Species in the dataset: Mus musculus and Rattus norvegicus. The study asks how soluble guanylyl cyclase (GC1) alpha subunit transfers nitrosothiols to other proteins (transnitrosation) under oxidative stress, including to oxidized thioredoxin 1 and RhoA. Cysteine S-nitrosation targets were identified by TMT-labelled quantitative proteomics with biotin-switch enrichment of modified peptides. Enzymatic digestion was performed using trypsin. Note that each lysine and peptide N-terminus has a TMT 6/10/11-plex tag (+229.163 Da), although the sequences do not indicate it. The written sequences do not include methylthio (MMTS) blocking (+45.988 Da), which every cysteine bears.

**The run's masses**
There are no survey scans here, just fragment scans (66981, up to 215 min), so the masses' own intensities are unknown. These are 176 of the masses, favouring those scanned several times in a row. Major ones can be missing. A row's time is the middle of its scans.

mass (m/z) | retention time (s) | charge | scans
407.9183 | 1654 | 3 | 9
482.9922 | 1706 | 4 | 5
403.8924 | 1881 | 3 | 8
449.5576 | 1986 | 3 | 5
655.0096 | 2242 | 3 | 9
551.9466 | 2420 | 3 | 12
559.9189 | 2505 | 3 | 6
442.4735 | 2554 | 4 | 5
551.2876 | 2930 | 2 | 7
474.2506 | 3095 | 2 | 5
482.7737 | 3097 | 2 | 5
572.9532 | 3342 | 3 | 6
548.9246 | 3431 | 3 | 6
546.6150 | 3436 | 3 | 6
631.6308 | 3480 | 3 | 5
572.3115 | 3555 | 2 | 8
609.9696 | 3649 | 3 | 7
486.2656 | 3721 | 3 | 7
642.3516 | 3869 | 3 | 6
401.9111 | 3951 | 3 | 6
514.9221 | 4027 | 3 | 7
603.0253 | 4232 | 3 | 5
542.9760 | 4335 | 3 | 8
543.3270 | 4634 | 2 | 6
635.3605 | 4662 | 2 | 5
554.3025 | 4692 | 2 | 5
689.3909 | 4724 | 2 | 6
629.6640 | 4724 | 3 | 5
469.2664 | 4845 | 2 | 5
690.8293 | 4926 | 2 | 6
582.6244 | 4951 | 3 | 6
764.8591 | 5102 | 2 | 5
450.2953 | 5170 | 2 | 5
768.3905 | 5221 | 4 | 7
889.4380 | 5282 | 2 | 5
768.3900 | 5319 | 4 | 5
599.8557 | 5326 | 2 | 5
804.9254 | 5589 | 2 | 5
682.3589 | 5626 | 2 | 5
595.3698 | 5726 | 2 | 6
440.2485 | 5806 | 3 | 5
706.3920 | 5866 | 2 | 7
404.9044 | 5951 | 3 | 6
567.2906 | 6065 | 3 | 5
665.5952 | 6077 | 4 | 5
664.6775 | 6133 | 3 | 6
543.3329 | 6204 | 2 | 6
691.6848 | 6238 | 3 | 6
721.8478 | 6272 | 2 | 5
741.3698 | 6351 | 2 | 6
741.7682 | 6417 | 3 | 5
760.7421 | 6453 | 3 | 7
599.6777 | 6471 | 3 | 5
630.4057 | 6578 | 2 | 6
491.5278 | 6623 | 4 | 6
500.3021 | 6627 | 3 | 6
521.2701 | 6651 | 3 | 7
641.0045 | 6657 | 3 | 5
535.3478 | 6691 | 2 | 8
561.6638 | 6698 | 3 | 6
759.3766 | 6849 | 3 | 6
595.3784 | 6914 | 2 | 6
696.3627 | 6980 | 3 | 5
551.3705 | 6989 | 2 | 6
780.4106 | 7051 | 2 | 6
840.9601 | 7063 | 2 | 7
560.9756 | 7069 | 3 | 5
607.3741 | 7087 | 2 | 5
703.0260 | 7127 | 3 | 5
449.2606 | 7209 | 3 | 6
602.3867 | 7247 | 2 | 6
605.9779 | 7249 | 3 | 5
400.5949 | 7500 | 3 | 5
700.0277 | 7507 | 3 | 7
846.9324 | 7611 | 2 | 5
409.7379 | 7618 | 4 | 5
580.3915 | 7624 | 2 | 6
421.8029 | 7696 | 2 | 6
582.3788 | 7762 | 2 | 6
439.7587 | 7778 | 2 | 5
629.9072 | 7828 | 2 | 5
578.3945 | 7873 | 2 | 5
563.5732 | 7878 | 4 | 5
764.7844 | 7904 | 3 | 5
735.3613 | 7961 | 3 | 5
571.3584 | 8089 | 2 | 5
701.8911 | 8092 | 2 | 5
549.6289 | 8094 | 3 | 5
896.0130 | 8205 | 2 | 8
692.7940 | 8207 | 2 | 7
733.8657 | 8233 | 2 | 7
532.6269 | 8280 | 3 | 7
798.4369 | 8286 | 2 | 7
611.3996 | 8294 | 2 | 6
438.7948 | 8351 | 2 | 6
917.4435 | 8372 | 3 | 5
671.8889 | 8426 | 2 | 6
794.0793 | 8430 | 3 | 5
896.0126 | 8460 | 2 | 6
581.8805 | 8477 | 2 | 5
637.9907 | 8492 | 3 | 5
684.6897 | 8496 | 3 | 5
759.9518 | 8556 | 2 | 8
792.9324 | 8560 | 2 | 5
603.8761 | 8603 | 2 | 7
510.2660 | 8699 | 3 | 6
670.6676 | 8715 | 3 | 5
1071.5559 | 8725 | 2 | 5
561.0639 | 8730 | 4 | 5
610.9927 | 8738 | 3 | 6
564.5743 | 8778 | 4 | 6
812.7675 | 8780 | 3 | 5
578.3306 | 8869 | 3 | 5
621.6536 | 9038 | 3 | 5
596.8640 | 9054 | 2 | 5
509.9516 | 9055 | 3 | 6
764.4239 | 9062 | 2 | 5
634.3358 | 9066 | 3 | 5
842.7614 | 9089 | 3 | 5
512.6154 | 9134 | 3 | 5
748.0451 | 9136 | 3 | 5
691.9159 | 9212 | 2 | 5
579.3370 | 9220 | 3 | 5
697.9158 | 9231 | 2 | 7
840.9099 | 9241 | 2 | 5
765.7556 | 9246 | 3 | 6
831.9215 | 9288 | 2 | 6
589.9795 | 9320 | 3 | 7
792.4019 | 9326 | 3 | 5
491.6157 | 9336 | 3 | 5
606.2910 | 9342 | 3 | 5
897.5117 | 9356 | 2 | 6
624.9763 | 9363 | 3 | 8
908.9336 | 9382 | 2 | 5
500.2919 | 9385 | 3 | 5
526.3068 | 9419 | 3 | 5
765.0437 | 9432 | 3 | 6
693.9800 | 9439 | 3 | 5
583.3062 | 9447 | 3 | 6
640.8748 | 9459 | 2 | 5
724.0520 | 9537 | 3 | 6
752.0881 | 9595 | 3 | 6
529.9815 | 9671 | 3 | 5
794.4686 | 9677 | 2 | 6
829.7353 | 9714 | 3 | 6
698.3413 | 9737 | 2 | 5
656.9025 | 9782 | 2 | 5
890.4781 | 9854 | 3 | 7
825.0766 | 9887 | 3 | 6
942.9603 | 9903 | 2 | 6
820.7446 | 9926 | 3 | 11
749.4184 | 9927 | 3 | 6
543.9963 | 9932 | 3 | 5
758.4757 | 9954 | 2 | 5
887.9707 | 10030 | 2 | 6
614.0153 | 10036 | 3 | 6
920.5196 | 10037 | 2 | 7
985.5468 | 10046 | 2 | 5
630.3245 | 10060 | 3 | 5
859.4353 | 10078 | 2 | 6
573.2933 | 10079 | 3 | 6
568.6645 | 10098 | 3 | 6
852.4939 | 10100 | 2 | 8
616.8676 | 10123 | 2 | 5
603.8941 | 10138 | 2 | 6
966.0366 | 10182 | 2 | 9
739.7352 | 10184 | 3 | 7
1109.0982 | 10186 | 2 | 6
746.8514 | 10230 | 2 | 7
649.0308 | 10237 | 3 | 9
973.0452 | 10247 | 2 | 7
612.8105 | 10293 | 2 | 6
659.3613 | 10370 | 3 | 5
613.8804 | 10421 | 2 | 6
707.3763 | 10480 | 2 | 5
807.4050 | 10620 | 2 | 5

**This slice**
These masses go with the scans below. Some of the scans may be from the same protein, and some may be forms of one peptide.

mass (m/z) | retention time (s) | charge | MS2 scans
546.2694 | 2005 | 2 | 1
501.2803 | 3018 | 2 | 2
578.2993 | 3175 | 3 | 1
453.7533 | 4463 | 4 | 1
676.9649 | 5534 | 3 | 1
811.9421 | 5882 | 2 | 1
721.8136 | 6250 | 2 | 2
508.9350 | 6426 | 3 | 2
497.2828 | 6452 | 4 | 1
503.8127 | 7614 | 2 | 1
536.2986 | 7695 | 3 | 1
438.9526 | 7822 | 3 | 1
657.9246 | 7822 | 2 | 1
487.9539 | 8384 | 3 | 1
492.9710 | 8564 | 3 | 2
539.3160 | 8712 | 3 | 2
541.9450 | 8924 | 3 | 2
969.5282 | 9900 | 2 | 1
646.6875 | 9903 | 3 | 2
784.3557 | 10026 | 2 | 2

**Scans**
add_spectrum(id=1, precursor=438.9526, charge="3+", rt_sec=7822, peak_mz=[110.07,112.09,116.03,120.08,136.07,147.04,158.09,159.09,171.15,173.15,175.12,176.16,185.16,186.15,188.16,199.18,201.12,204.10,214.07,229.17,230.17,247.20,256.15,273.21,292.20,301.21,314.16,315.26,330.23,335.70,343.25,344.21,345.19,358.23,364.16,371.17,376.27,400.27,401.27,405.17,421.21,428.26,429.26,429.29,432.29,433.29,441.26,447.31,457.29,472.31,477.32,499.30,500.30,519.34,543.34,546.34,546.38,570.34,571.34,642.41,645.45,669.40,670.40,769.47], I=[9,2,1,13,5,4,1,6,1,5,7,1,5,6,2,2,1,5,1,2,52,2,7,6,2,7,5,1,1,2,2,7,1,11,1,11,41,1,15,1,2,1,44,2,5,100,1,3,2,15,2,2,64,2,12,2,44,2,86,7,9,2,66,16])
Best match: AGAAAVVLGK (confident)
Identified fragments: whole tag (230.17), a1 (273.21), b1 (301.21), a2 (330.23), b2 (358.23), y1 (376.27), a3 (401.27), b3 (429.26), y2 (433.29), a4 (472.31), b4 (500.30), a5 (543.34), y3 (546.38), b5 (571.34), a6 (642.41), y4 (645.45), b6 (670.40), b7 (769.47)

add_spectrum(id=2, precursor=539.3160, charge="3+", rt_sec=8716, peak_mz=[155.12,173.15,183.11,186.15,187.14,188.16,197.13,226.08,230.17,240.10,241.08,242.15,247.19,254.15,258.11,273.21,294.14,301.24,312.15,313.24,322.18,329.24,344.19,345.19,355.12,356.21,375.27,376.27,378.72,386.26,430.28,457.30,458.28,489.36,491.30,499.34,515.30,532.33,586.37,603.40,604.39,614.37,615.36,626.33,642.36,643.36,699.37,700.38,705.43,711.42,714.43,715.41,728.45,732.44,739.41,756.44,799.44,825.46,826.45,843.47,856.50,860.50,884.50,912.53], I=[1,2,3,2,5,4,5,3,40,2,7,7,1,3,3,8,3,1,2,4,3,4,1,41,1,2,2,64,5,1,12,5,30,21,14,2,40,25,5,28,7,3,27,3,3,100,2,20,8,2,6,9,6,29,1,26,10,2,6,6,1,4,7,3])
Best match: DLGQLQENLK (confident)
Identified fragments: whole tag (230.17), internal-QE-H2O (240.10), internal-QL (242.15), internal-QE (258.11), b1 (345.19), y1 (376.27), a2 (430.28), b2 (458.28), y2 (489.36), b3 (515.30), y3-NH3 (586.37), y3 (603.40), a4 (615.36), b4-NH3 (626.33), b4 (643.36), y4-H2O (714.43), y4-NH3 (715.41), a5 (728.45), y4 (732.44), b5-NH3 (739.41), b5 (756.44), y5-NH3 (843.47), a6 (856.50), y5 (860.50), b6 (884.50)

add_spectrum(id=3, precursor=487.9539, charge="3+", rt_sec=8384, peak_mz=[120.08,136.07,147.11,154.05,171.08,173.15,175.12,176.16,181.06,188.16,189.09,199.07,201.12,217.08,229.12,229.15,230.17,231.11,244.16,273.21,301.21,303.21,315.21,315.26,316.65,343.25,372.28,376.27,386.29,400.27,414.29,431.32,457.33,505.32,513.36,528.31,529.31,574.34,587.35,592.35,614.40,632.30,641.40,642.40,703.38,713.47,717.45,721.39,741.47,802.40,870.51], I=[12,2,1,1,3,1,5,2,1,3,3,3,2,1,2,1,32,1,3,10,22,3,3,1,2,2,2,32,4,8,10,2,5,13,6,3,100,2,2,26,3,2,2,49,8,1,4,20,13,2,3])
Best match: ALDIVESEK (confident)
Identified fragments: internal-ES-CO (189.09), internal-ES-H2O (199.07), internal-LD-CO (201.12), internal-ES (217.08), internal-LD (229.12), whole tag (230.17), y2-H2O²⁺ (244.16), a1 (273.21), b1 (301.21), y1 (376.27), a2 (386.29), b2 (414.29), y2 (505.32), b3 (529.31), y3-H2O (574.34), y3 (592.35), a4 (614.40), b4 (642.40), y4-H2O (703.38), a5 (713.47), y4 (721.39), b5 (741.47), b6 (870.51)

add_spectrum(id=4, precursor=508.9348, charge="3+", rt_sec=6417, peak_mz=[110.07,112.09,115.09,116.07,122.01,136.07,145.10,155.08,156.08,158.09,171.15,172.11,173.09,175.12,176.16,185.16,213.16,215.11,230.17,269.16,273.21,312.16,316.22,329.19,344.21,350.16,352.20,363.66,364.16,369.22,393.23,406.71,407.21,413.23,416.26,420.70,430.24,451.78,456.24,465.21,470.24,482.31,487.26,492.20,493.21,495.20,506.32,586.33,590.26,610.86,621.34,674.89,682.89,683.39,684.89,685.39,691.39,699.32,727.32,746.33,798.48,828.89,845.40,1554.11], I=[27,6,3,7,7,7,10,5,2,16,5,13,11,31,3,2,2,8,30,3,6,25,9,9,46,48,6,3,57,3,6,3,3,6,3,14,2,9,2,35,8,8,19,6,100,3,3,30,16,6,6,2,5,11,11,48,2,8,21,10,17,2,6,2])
Best match: NCPHIVVGTPGR (confident)
Identified fragments: imm(H) (110.07), imm(R-NH3) (112.09), internal-PG (155.08), y1-NH3 (158.09), y1 (175.12), internal-IV-CO (185.16), internal-IV (213.16), y2-NH3 (215.11), whole tag (230.17), y3-NH3 (312.16), a1 (316.22), y3 (329.19), b1 (344.21), b4²⁺ (364.16), b5²⁺ (420.70), y4 (430.24), a2 (465.21), b6²⁺ (470.24), y5 (487.26), b2 (493.21), y6 (586.33), b3 (590.26), y7 (685.39), a4 (699.32), b4 (727.32), y8 (798.48)

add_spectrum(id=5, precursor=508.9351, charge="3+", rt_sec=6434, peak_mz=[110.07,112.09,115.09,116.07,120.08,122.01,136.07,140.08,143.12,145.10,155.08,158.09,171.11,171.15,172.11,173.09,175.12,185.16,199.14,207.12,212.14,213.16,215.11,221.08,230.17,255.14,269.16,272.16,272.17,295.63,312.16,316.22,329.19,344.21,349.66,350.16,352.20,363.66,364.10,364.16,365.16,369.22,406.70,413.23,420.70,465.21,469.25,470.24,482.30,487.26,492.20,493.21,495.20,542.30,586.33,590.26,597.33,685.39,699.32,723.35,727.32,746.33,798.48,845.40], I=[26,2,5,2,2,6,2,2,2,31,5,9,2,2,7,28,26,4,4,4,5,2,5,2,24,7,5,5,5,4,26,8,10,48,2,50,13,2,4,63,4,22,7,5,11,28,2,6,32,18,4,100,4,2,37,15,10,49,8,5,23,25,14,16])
The same precursor as scan 4 and at about the same time. Shared peaks include scan 4's b5²⁺, b6²⁺, y1, y3, y5, y6, y7 and y8.
Best match: NCPHIVVGTPGR (confident)
Identified fragments: imm(H) (110.07), imm(R-NH3) (112.09), internal-PG (155.08), y1-NH3 (158.09), internal-VV-CO (171.15), y1 (175.12), internal-IV-CO (185.16), internal-VV (199.14), internal-IV (213.16), y2-NH3 (215.11), whole tag (230.17), y3-NH3 (312.16), a1 (316.22), y3 (329.19), b1 (344.21), b4²⁺ (364.16), b5²⁺ (420.70), a2 (465.21), y5-H2O (469.25), b6²⁺ (470.24), y5 (487.26), b2 (493.21), y6 (586.33), b3 (590.26), y7 (685.39), a4 (699.32), b4 (727.32), y8 (798.48)

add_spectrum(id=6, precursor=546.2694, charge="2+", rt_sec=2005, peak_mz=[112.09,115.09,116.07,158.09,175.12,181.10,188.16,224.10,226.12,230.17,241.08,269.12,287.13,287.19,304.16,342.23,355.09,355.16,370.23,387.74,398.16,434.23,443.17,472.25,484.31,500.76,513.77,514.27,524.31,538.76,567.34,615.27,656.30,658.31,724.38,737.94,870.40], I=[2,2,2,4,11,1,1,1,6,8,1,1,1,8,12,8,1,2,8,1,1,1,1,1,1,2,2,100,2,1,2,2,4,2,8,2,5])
Best match: GM[Oxidation]PQEER (confident)
Identified fragments: imm(R-NH3) (112.09), y1-NH3 (158.09), y1 (175.12), whole tag (230.17), y2-NH3 (287.13), b1 (287.19), y2 (304.16), b2-CH4SO (370.23), b2 (434.23), parent-CH4SO²⁺ (514.27), y5 (658.31), b5-CH4SO (724.38)

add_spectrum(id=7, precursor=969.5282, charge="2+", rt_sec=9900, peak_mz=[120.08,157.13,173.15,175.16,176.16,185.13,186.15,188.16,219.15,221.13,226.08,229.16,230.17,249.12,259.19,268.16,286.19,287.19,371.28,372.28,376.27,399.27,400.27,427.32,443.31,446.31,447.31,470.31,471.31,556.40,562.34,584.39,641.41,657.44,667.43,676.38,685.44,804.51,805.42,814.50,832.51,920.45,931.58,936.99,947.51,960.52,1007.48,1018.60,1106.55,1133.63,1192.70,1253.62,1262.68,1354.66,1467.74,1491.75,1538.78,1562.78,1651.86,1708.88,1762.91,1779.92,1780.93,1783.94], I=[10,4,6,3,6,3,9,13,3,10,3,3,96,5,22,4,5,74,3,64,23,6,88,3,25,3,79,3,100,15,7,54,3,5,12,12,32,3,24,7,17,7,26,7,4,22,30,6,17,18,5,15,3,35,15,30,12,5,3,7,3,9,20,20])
Best match: GLAITFVSDENDAK (confident)
Identified fragments: imm(F) (120.08), internal-LA-CO (157.13), internal-LA (185.13), internal-TF-CO (221.13), whole tag (230.17), internal-TF (249.12), a1 (259.19), b1 (287.19), a2 (372.28), y1 (376.27), b2 (400.27), a3 (443.31), y2 (447.31), b3 (471.31), a4 (556.40), y3 (562.34), b4 (584.39), a5 (657.44), b5-H2O (667.43), y4 (676.38), b5 (685.44), a6 (804.51), y5 (805.42), b6-H2O (814.50), b6 (832.51), y6 (920.45), b7 (931.58), parent-H2O²⁺ (960.52), y7 (1007.48), b8 (1018.60), y8 (1106.55), b9 (1133.63), y9 (1253.62), b10 (1262.68), y10 (1354.66), y11 (1467.74), b12 (1491.75), y12 (1538.78), b13 (1562.78), y13 (1651.86)

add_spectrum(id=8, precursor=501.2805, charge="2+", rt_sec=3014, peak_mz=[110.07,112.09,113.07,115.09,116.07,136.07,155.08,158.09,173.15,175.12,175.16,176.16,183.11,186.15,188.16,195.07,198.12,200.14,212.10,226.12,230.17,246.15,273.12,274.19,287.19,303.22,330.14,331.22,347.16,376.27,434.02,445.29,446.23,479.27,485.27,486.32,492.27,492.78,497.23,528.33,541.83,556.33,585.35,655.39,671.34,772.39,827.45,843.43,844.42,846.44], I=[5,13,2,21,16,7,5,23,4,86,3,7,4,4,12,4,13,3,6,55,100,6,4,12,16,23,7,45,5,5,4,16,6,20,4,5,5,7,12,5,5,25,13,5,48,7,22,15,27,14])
Best match: TPQVGDR (likely)
Identified fragments: imm(R-NH3) (112.09), y1-NH3 (158.09), y1 (175.12), internal-PQ-CO (198.12), internal-PQ (226.12), whole tag (230.17), y2-NH3 (273.12), a1 (303.22), y3-NH3 (330.14), b1 (331.22), y3 (347.16), y4 (446.23), parent-H2O²⁺ (492.27), internal-PQVGD (497.23), a3 (528.33), b3 (556.33), b4 (655.39), y6 (671.34)

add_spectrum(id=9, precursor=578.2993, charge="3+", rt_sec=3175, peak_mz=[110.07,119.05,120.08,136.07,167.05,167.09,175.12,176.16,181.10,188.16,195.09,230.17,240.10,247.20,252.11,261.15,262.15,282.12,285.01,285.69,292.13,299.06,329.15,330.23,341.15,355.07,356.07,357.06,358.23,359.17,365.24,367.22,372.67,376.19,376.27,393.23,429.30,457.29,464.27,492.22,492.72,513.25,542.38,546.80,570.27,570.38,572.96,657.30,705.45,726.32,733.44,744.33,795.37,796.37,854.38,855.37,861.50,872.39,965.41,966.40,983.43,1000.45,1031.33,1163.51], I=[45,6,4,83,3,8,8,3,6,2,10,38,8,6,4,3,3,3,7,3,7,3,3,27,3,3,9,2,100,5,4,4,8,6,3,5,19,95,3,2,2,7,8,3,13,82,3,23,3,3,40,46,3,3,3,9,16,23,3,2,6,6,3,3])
Best match: QVLYQQSSGHNSR (confident)
Identified fragments: imm(H) (110.07), imm(Y) (136.07), internal-GH-CO (167.09), y1 (175.12), internal-GH (195.09), whole tag (230.17), internal-HN (252.11), y2 (262.15), internal-SGH (282.12), internal-YQ (292.13), y6²⁺ (329.15), a1 (330.23), b1 (358.23), y3-NH3 (359.17), y7²⁺ (372.67), y3 (376.19), a2 (429.30), b2 (457.29), y9-NH3²⁺ (492.22), y9-NH3²⁺ 13C (492.72), y4 (513.25), a3 (542.38), y5 (570.27), b3 (570.38), y6 (657.30), a4 (705.45), y7-H2O (726.32), b4 (733.44), y7 (744.33), y8-H2O (854.38), y8-NH3 (855.37), b5 (861.50), y8 (872.39), y9-NH3 (983.43), y9 (1000.45), y10 (1163.51)

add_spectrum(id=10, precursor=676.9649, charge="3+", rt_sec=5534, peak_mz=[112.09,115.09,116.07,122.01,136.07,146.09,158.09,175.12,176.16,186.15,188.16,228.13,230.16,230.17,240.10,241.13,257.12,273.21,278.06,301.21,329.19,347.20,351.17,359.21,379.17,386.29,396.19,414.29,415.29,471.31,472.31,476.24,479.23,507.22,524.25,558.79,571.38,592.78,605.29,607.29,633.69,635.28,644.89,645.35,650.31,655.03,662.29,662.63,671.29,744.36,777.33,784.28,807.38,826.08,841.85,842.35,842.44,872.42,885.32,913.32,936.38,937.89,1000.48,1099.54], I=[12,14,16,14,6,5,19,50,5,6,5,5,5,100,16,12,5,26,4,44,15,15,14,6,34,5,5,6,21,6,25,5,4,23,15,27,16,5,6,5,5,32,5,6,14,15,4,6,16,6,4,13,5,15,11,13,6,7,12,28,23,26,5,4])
Best match: CQQCEVQQREEATR (confident)
Identified fragments: imm(R-NH3) (112.09), y1-NH3 (158.09), y1 (175.12), whole tag (230.17), y3-H2O (329.19), y3 (347.20), a1 (351.17), b1 (379.17), y4 (476.24), a2 (479.23), b2 (507.22), y9²⁺ (558.79), y5 (605.29), a3 (607.29), b3 (635.28), parent-NH3³⁺ (671.29), y6-NH3 (744.36), b10²⁺ (777.33), b4 (784.28), b11²⁺ (841.85), b11²⁺ 13C (842.35), y7-NH3 (872.42), a5 (885.32), b5 (913.32), y8-NH3 (1000.48), y9-NH3 (1099.54)

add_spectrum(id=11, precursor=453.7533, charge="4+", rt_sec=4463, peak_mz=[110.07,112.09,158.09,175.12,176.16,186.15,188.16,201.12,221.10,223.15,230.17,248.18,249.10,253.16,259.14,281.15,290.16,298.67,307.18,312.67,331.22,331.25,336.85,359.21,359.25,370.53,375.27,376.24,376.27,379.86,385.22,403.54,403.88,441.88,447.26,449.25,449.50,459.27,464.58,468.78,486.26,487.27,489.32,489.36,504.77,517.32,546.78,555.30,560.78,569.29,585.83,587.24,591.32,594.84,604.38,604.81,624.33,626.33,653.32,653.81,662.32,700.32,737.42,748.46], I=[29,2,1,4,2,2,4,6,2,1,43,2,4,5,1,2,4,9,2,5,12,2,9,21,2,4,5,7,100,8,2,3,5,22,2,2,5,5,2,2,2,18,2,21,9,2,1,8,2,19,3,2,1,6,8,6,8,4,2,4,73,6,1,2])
Best match: EQHLRDEADLK (confident)
Identified fragments: imm(H) (110.07), imm(R-NH3) (112.09), whole tag (230.17), b3²⁺ (312.67), a1 (331.22), b6³⁺ (336.85), b1 (359.21), y1-NH3 (359.25), y1 (376.27), b7³⁺ (379.86), internal-LRD (385.22), b8³⁺ (403.54), b8³⁺ 13C (403.88), b9³⁺ (441.88), b5²⁺ (447.26), parent-H2O⁴⁺ (449.25), parent-NH3⁴⁺ (449.50), a2 (459.27), b2 (487.27), y2 (489.36), b6²⁺ (504.77), b7-NH3²⁺ (560.78), b7²⁺ (569.29), y8-H2O²⁺ (585.83), y8²⁺ (594.84), y3 (604.38), b8²⁺ (604.81), b3 (624.33), b9-H2O²⁺ (653.32), b9-NH3²⁺ (653.81), b9²⁺ (662.32)

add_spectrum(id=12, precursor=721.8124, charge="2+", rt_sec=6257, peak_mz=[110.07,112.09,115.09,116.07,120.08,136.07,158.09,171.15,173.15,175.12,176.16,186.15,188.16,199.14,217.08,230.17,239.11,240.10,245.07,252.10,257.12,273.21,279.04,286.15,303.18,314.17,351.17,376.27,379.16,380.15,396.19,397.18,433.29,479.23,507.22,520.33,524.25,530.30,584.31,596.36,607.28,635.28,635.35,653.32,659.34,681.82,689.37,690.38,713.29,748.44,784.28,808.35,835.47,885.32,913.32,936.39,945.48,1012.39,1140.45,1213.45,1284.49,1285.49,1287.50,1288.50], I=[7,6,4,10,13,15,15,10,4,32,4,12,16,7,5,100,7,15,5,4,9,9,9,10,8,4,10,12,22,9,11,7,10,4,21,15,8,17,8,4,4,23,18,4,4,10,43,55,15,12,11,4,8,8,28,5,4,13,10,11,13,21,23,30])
Against scan 10, the neutral mass is about 586.26 Da lighter. Recurring here: that scan's b1, b2, b3, b4, b5 and y1.
Best match: CQQCEVQQR (confident)
Identified fragments: imm(R-NH3) (112.09), y1-NH3 (158.09), y1 (175.12), whole tag (230.17), y2-NH3 (286.15), y2 (303.18), a1 (351.17), b1 (379.16), a2 (479.23), b2 (507.22), y4 (530.30), a3 (607.28), b3 (635.28), y5 (659.34), parent-NH3²⁺ (713.29), b4 (784.28), y6 (808.35), a5 (885.32), b5 (913.32), y7 (936.39), b6 (1012.39), b7 (1140.45)

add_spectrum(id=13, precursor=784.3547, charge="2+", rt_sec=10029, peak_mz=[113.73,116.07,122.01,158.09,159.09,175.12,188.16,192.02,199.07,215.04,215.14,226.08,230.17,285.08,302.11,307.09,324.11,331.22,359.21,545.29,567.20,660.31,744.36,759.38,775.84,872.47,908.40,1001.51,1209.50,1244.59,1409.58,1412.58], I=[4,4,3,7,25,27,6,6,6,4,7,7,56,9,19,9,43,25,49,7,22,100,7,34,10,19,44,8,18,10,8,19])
Best match: EWDVLENECR (confident)
Identified fragments: y1-NH3 (158.09), imm(W) (159.09), y1 (175.12), whole tag (230.17), internal-WD (302.11), y2-NH3 (307.09), y2 (324.11), a1 (331.22), b1 (359.21), b2 (545.29), y4 (567.20), b3 (660.31), b4 (759.38), parent-NH3²⁺ (775.84), b5 (872.47), y7 (908.40), b6 (1001.51), y9 (1209.50), b8 (1244.59)

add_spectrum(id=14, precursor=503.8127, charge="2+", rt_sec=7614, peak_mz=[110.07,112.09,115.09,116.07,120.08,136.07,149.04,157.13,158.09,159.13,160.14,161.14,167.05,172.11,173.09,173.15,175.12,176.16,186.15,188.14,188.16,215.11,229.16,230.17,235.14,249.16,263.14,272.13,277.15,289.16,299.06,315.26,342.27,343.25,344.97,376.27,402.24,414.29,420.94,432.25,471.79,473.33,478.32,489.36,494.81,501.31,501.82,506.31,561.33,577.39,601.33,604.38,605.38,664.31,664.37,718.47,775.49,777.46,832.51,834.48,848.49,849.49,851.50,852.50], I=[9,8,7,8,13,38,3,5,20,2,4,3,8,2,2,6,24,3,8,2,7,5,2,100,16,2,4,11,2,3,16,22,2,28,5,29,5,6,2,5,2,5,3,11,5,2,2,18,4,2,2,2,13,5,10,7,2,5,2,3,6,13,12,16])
Best match: IYVLGGR (likely) / LYVIGGR (unlikely) / LYVLGGR (unlikely)
Leucine and isoleucine cannot be told apart here.
Identified fragments for the leading candidate: imm(R-NH3) (112.09), imm(Y) (136.07), y1-NH3 (158.09), y1 (175.12), y2-NH3 (215.11), whole tag (230.17), y3-NH3 (272.13), y3 (289.16), a1 (315.26), b1 (343.25), y4 (402.24), a2 (478.32), parent-H2O²⁺ (494.81), y5 (501.31), b2 (506.31), a3 (577.39), b3 (605.38), y6 (664.37), b4 (718.47), b5 (775.49), b6 (832.51)

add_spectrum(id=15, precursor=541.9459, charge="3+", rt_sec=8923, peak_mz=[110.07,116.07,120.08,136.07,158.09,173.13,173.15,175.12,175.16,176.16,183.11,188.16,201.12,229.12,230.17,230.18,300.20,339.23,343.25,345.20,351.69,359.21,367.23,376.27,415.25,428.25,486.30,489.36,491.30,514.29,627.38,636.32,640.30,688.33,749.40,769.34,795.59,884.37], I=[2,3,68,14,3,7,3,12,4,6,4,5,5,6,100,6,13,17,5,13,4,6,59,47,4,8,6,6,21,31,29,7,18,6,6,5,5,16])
Best match: HFILDECDK (confident)
Identified fragments: imm(H) (110.07), imm(F) (120.08), internal-LD-CO (201.12), internal-LD (229.12), whole tag (230.17), a1 (339.23), b1 (367.23), y1 (376.27), b5²⁺ (428.25), a2 (486.30), y2 (491.30), b2 (514.29), b3 (627.38), y3 (640.30), y4 (769.34), y5 (884.37)

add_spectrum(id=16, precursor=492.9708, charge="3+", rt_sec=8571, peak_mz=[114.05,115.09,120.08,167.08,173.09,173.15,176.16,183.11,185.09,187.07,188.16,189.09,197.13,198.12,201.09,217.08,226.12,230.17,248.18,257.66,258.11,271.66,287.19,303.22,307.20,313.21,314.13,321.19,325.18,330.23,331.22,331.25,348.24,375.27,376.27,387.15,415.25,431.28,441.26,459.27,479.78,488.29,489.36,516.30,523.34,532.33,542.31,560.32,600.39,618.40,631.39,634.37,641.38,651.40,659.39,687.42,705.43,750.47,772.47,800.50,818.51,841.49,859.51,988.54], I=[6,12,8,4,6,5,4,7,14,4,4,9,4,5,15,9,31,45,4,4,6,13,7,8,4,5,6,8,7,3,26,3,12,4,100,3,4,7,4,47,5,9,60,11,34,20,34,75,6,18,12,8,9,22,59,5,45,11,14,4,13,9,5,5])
Best match: TQTVLSELK (confident)
Identified fragments: internal-SE-CO (189.09), internal-SE (217.08), whole tag (230.17), a1 (303.22), b1 (331.22), y1 (376.27), a2 (431.28), b2-H2O (441.26), b2 (459.27), y2 (489.36), a3 (532.33), b3-H2O (542.31), b3 (560.32), y3-H2O (600.39), y3 (618.40), a4 (631.39), b4-H2O (641.38), b4 (659.39), y4-H2O (687.42), y4 (705.43), b5 (772.47), y5-H2O (800.50), y5 (818.51), b6-H2O (841.49), b6 (859.51), b7 (988.54)

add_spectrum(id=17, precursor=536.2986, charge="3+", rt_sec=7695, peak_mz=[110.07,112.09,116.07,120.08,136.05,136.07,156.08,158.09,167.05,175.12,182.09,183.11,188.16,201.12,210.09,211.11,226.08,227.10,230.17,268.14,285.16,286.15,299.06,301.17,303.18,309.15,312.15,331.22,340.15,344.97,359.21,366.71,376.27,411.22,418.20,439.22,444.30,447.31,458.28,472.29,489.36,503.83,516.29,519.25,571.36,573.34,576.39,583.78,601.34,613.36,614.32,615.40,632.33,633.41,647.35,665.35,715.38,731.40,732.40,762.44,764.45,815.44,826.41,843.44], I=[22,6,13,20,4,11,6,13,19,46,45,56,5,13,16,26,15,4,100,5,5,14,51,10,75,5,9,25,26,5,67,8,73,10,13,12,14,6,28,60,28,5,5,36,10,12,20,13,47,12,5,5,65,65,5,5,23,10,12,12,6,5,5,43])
Best match: ELENQMGSLK (confident)
Identified fragments: whole tag (230.17), a1 (331.22), b1 (359.21), y1 (376.27), a2 (444.30), b2 (472.29), y2 (489.36), a3 (573.34), y3 (576.39), b3 (601.34), y4-H2O (615.40), y4 (633.41), b4 (715.38), y5 (764.45), a5 (815.44), b5-NH3 (826.41), b5 (843.44)

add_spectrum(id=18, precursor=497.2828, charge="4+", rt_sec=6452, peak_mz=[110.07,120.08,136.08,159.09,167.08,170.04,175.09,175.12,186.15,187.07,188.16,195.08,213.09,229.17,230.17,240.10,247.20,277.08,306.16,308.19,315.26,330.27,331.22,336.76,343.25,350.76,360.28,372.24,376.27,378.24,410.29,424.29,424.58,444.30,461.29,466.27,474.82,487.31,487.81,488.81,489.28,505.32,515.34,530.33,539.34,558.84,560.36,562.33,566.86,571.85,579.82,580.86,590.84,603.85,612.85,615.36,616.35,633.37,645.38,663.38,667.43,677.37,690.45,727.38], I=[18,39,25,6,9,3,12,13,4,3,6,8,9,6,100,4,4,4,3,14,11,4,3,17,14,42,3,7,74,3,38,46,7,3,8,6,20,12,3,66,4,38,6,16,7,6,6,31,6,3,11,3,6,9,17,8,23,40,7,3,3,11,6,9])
Best match: LKFEM[Oxidation]TEQEK (confident)
Identified fragments: imm(F) (120.08), whole tag (230.17), internal-EM[Oxidation] (277.08), y3-H2O²⁺ (308.19), a1 (315.26), b1 (343.25), b2²⁺ (350.76), y1 (376.27), b3²⁺ (424.29), y2-H2O (487.31), b4²⁺ (488.81), y2 (505.32), b5²⁺ (562.33), b6-H2O²⁺ (603.85), b6²⁺ (612.85), y3-H2O (615.36), y3-NH3 (616.35), y3 (633.37), b7²⁺ (677.37)

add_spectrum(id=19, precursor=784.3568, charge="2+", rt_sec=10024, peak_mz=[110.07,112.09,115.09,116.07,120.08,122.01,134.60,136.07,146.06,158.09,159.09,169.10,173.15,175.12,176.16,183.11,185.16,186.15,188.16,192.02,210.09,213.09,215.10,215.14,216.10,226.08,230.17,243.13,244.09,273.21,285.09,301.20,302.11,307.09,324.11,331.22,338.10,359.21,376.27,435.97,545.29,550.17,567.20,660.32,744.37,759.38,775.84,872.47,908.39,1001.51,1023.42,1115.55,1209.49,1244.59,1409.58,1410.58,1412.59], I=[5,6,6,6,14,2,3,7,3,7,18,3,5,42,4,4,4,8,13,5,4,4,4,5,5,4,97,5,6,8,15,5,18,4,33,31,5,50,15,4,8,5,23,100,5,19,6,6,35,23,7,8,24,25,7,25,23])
Same precursor as scan 13 and at about the same time. Recurring here: scan 13's b5, b6, b8, y1, y2, y4, y7 and y9.
Best match: EWDVLENECR (confident)
Identified fragments: imm(R-NH3) (112.09), y1-NH3 (158.09), imm(W) (159.09), y1 (175.12), internal-DV (215.10), internal-LE-CO (215.14), internal-EN-CO (216.10), internal-EN-H2O (226.08), whole tag (230.17), internal-LE (243.13), internal-EN (244.09), internal-WD (302.11), y2-NH3 (307.09), y2 (324.11), a1 (331.22), b1 (359.21), b2 (545.29), y4-NH3 (550.17), y4 (567.20), b3 (660.32), b4 (759.38), parent-NH3²⁺ (775.84), b5 (872.47), y7 (908.39), b6 (1001.51), y8 (1023.42), b7 (1115.55), y9 (1209.49), b8 (1244.59)

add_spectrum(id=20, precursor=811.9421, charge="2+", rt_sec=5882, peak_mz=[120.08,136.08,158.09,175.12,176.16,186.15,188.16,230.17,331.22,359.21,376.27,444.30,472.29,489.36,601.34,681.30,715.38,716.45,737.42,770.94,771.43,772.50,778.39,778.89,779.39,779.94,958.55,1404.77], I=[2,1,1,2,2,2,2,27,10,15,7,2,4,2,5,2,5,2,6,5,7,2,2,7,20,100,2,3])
Compared with scan 17, the neutral mass is about 16.00 Da heavier. Shared peaks include scan 17's b1, b2, b3, b4, y1 and y2.
Best match: ELENQM[Oxidation]GSLK (confident)
Identified fragments: whole tag (230.17), a1 (331.22), b1 (359.21), y1 (376.27), a2 (444.30), b2 (472.29), y2 (489.36), b3 (601.34), b4 (715.38), y5-CH4SO (716.45), parent-CH4SO²⁺ (779.94), y7-CH4SO (958.55)

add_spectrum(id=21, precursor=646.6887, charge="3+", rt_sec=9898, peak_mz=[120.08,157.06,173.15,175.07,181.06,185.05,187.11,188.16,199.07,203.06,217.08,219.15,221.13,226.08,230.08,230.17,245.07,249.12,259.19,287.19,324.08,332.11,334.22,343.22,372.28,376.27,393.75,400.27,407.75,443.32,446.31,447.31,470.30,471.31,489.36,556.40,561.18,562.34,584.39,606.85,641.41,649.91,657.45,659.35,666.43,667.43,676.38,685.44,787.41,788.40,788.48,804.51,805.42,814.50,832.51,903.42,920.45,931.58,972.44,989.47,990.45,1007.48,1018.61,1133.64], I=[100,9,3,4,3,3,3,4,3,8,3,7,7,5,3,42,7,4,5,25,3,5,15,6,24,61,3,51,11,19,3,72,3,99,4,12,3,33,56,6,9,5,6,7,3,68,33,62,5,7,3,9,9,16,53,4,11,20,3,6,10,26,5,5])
The same neutral mass as scan 7, in a different charge state and at about the same time. The peaks in common include scan 7's b9, y1, y2, y3, y4, y5, y6 and y7.
Best match: GLAITFVSDENDAK (confident)
Identified fragments: imm(F) (120.08), internal-SD-CO (175.07), internal-SD-H2O (185.05), internal-VS (187.11), internal-SD (203.06), internal-DE-CO (217.08), internal-TF-CO (221.13), internal-ND (230.08), whole tag (230.17), internal-DE (245.07), internal-TF (249.12), a1 (259.19), b1 (287.19), internal-SDE (332.11), a2 (372.28), y1 (376.27), b2 (400.27), a3 (443.32), y2 (447.31), b3 (471.31), a4 (556.40), y3 (562.34), b4 (584.39), a5 (657.45), y4-NH3 (659.35), b5-H2O (667.43), y4 (676.38), b5 (685.44), y5-H2O (787.41), y5-NH3 (788.40), a6 (804.51), y5 (805.42), b6-H2O (814.50), b6 (832.51), y6-NH3 (903.42), y6 (920.45), b7 (931.58), y7-H2O (989.47), y7-NH3 (990.45), y7 (1007.48), b8 (1018.61), b9 (1133.64)

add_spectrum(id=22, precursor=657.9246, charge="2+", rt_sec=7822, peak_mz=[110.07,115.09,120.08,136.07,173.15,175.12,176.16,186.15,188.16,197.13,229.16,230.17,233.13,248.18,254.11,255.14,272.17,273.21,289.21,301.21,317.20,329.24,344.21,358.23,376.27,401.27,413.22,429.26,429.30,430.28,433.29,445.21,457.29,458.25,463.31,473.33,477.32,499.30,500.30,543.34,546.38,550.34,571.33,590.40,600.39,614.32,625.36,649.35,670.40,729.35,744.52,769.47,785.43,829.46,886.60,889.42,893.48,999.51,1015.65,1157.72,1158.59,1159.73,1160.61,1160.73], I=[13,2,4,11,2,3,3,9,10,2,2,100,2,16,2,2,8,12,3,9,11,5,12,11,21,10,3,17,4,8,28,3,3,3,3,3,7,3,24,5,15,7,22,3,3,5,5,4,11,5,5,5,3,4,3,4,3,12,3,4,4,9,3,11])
Same neutral mass as scan 1, in a different charge state and at about the same time. Shared peaks include that scan's b3, b4, b5, b6, b7, y1, y2 and y3.
Best match: AGAAAVVLGK (confident)
Identified fragments: whole tag (230.17), a1 (273.21), b1 (301.21), b2 (358.23), y1 (376.27), a3 (401.27), b3 (429.26), y2 (433.29), b4 (500.30), a5 (543.34), y3 (546.38), b5 (571.33), b6 (670.40), y5 (744.52), b7 (769.47), y7 (886.60)

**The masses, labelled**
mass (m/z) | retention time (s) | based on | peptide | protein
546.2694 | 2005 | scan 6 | GM[Oxidation]PQEER | Ddx39b
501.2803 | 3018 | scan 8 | TPQVGDR (uncertain) | Ccar1, if the peptide is right
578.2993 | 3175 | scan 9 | QVLYQQSSGHNSR | Epdr1
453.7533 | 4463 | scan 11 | EQHLRDEADLK | Slmap
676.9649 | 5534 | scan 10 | CQQCEVQQREEATR | Slmap
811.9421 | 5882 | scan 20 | ELENQM[Oxidation]GSLK | Slmap
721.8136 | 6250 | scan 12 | CQQCEVQQR | Slmap
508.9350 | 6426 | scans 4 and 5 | NCPHIVVGTPGR | Ddx39b
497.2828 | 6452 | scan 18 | LKFEM[Oxidation]TEQEK | Slmap
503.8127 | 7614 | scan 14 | IYVLGGR (I or L uncertain) | Klhdc8b (or a close relative)
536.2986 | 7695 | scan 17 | ELENQMGSLK | Slmap
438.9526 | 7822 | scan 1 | AGAAAVVLGK | Klhdc8b
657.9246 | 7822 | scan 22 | AGAAAVVLGK | Klhdc8b
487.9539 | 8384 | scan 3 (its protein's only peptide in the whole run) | ALDIVESEK | Xpo5 (rests on one peptide)
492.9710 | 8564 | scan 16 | TQTVLSELK | Slmap
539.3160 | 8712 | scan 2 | DLGQLQENLK | Ccar1
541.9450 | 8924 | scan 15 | HFILDECDK | Ddx39b
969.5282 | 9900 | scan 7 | GLAITFVSDENDAK | Ddx39b
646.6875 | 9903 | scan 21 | GLAITFVSDENDAK | Ddx39b
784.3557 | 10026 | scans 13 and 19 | EWDVLENECR | Slmap

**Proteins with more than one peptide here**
- Scans 1, 14 and 22: 2 peptides of Kelch domain-containing protein 8B (Klhdc8b, Q5XIA9, Rattus norvegicus). These scans cover residues 70-79 and 177-183 of its 354 residues. 1 of the peptides could also come from a close relative.
- Scans 4, 5, 6, 7, 15 and 21: 4 peptides of Spliceosome RNA helicase Ddx39b (Ddx39b, Q63413, Rattus norvegicus). These scans cover residues 164-175, 192-200, 320-326 and 385-398 of its 428 residues.
- Scans 10, 11, 12, 13, 16, 17, 18, 19 and 20: 7 peptides of Sarcolemmal membrane-associated protein (Slmap, P0C219, Rattus norvegicus). These scans cover residues 669-682, 694-703, 747-767 and 787-805 of its 858 residues.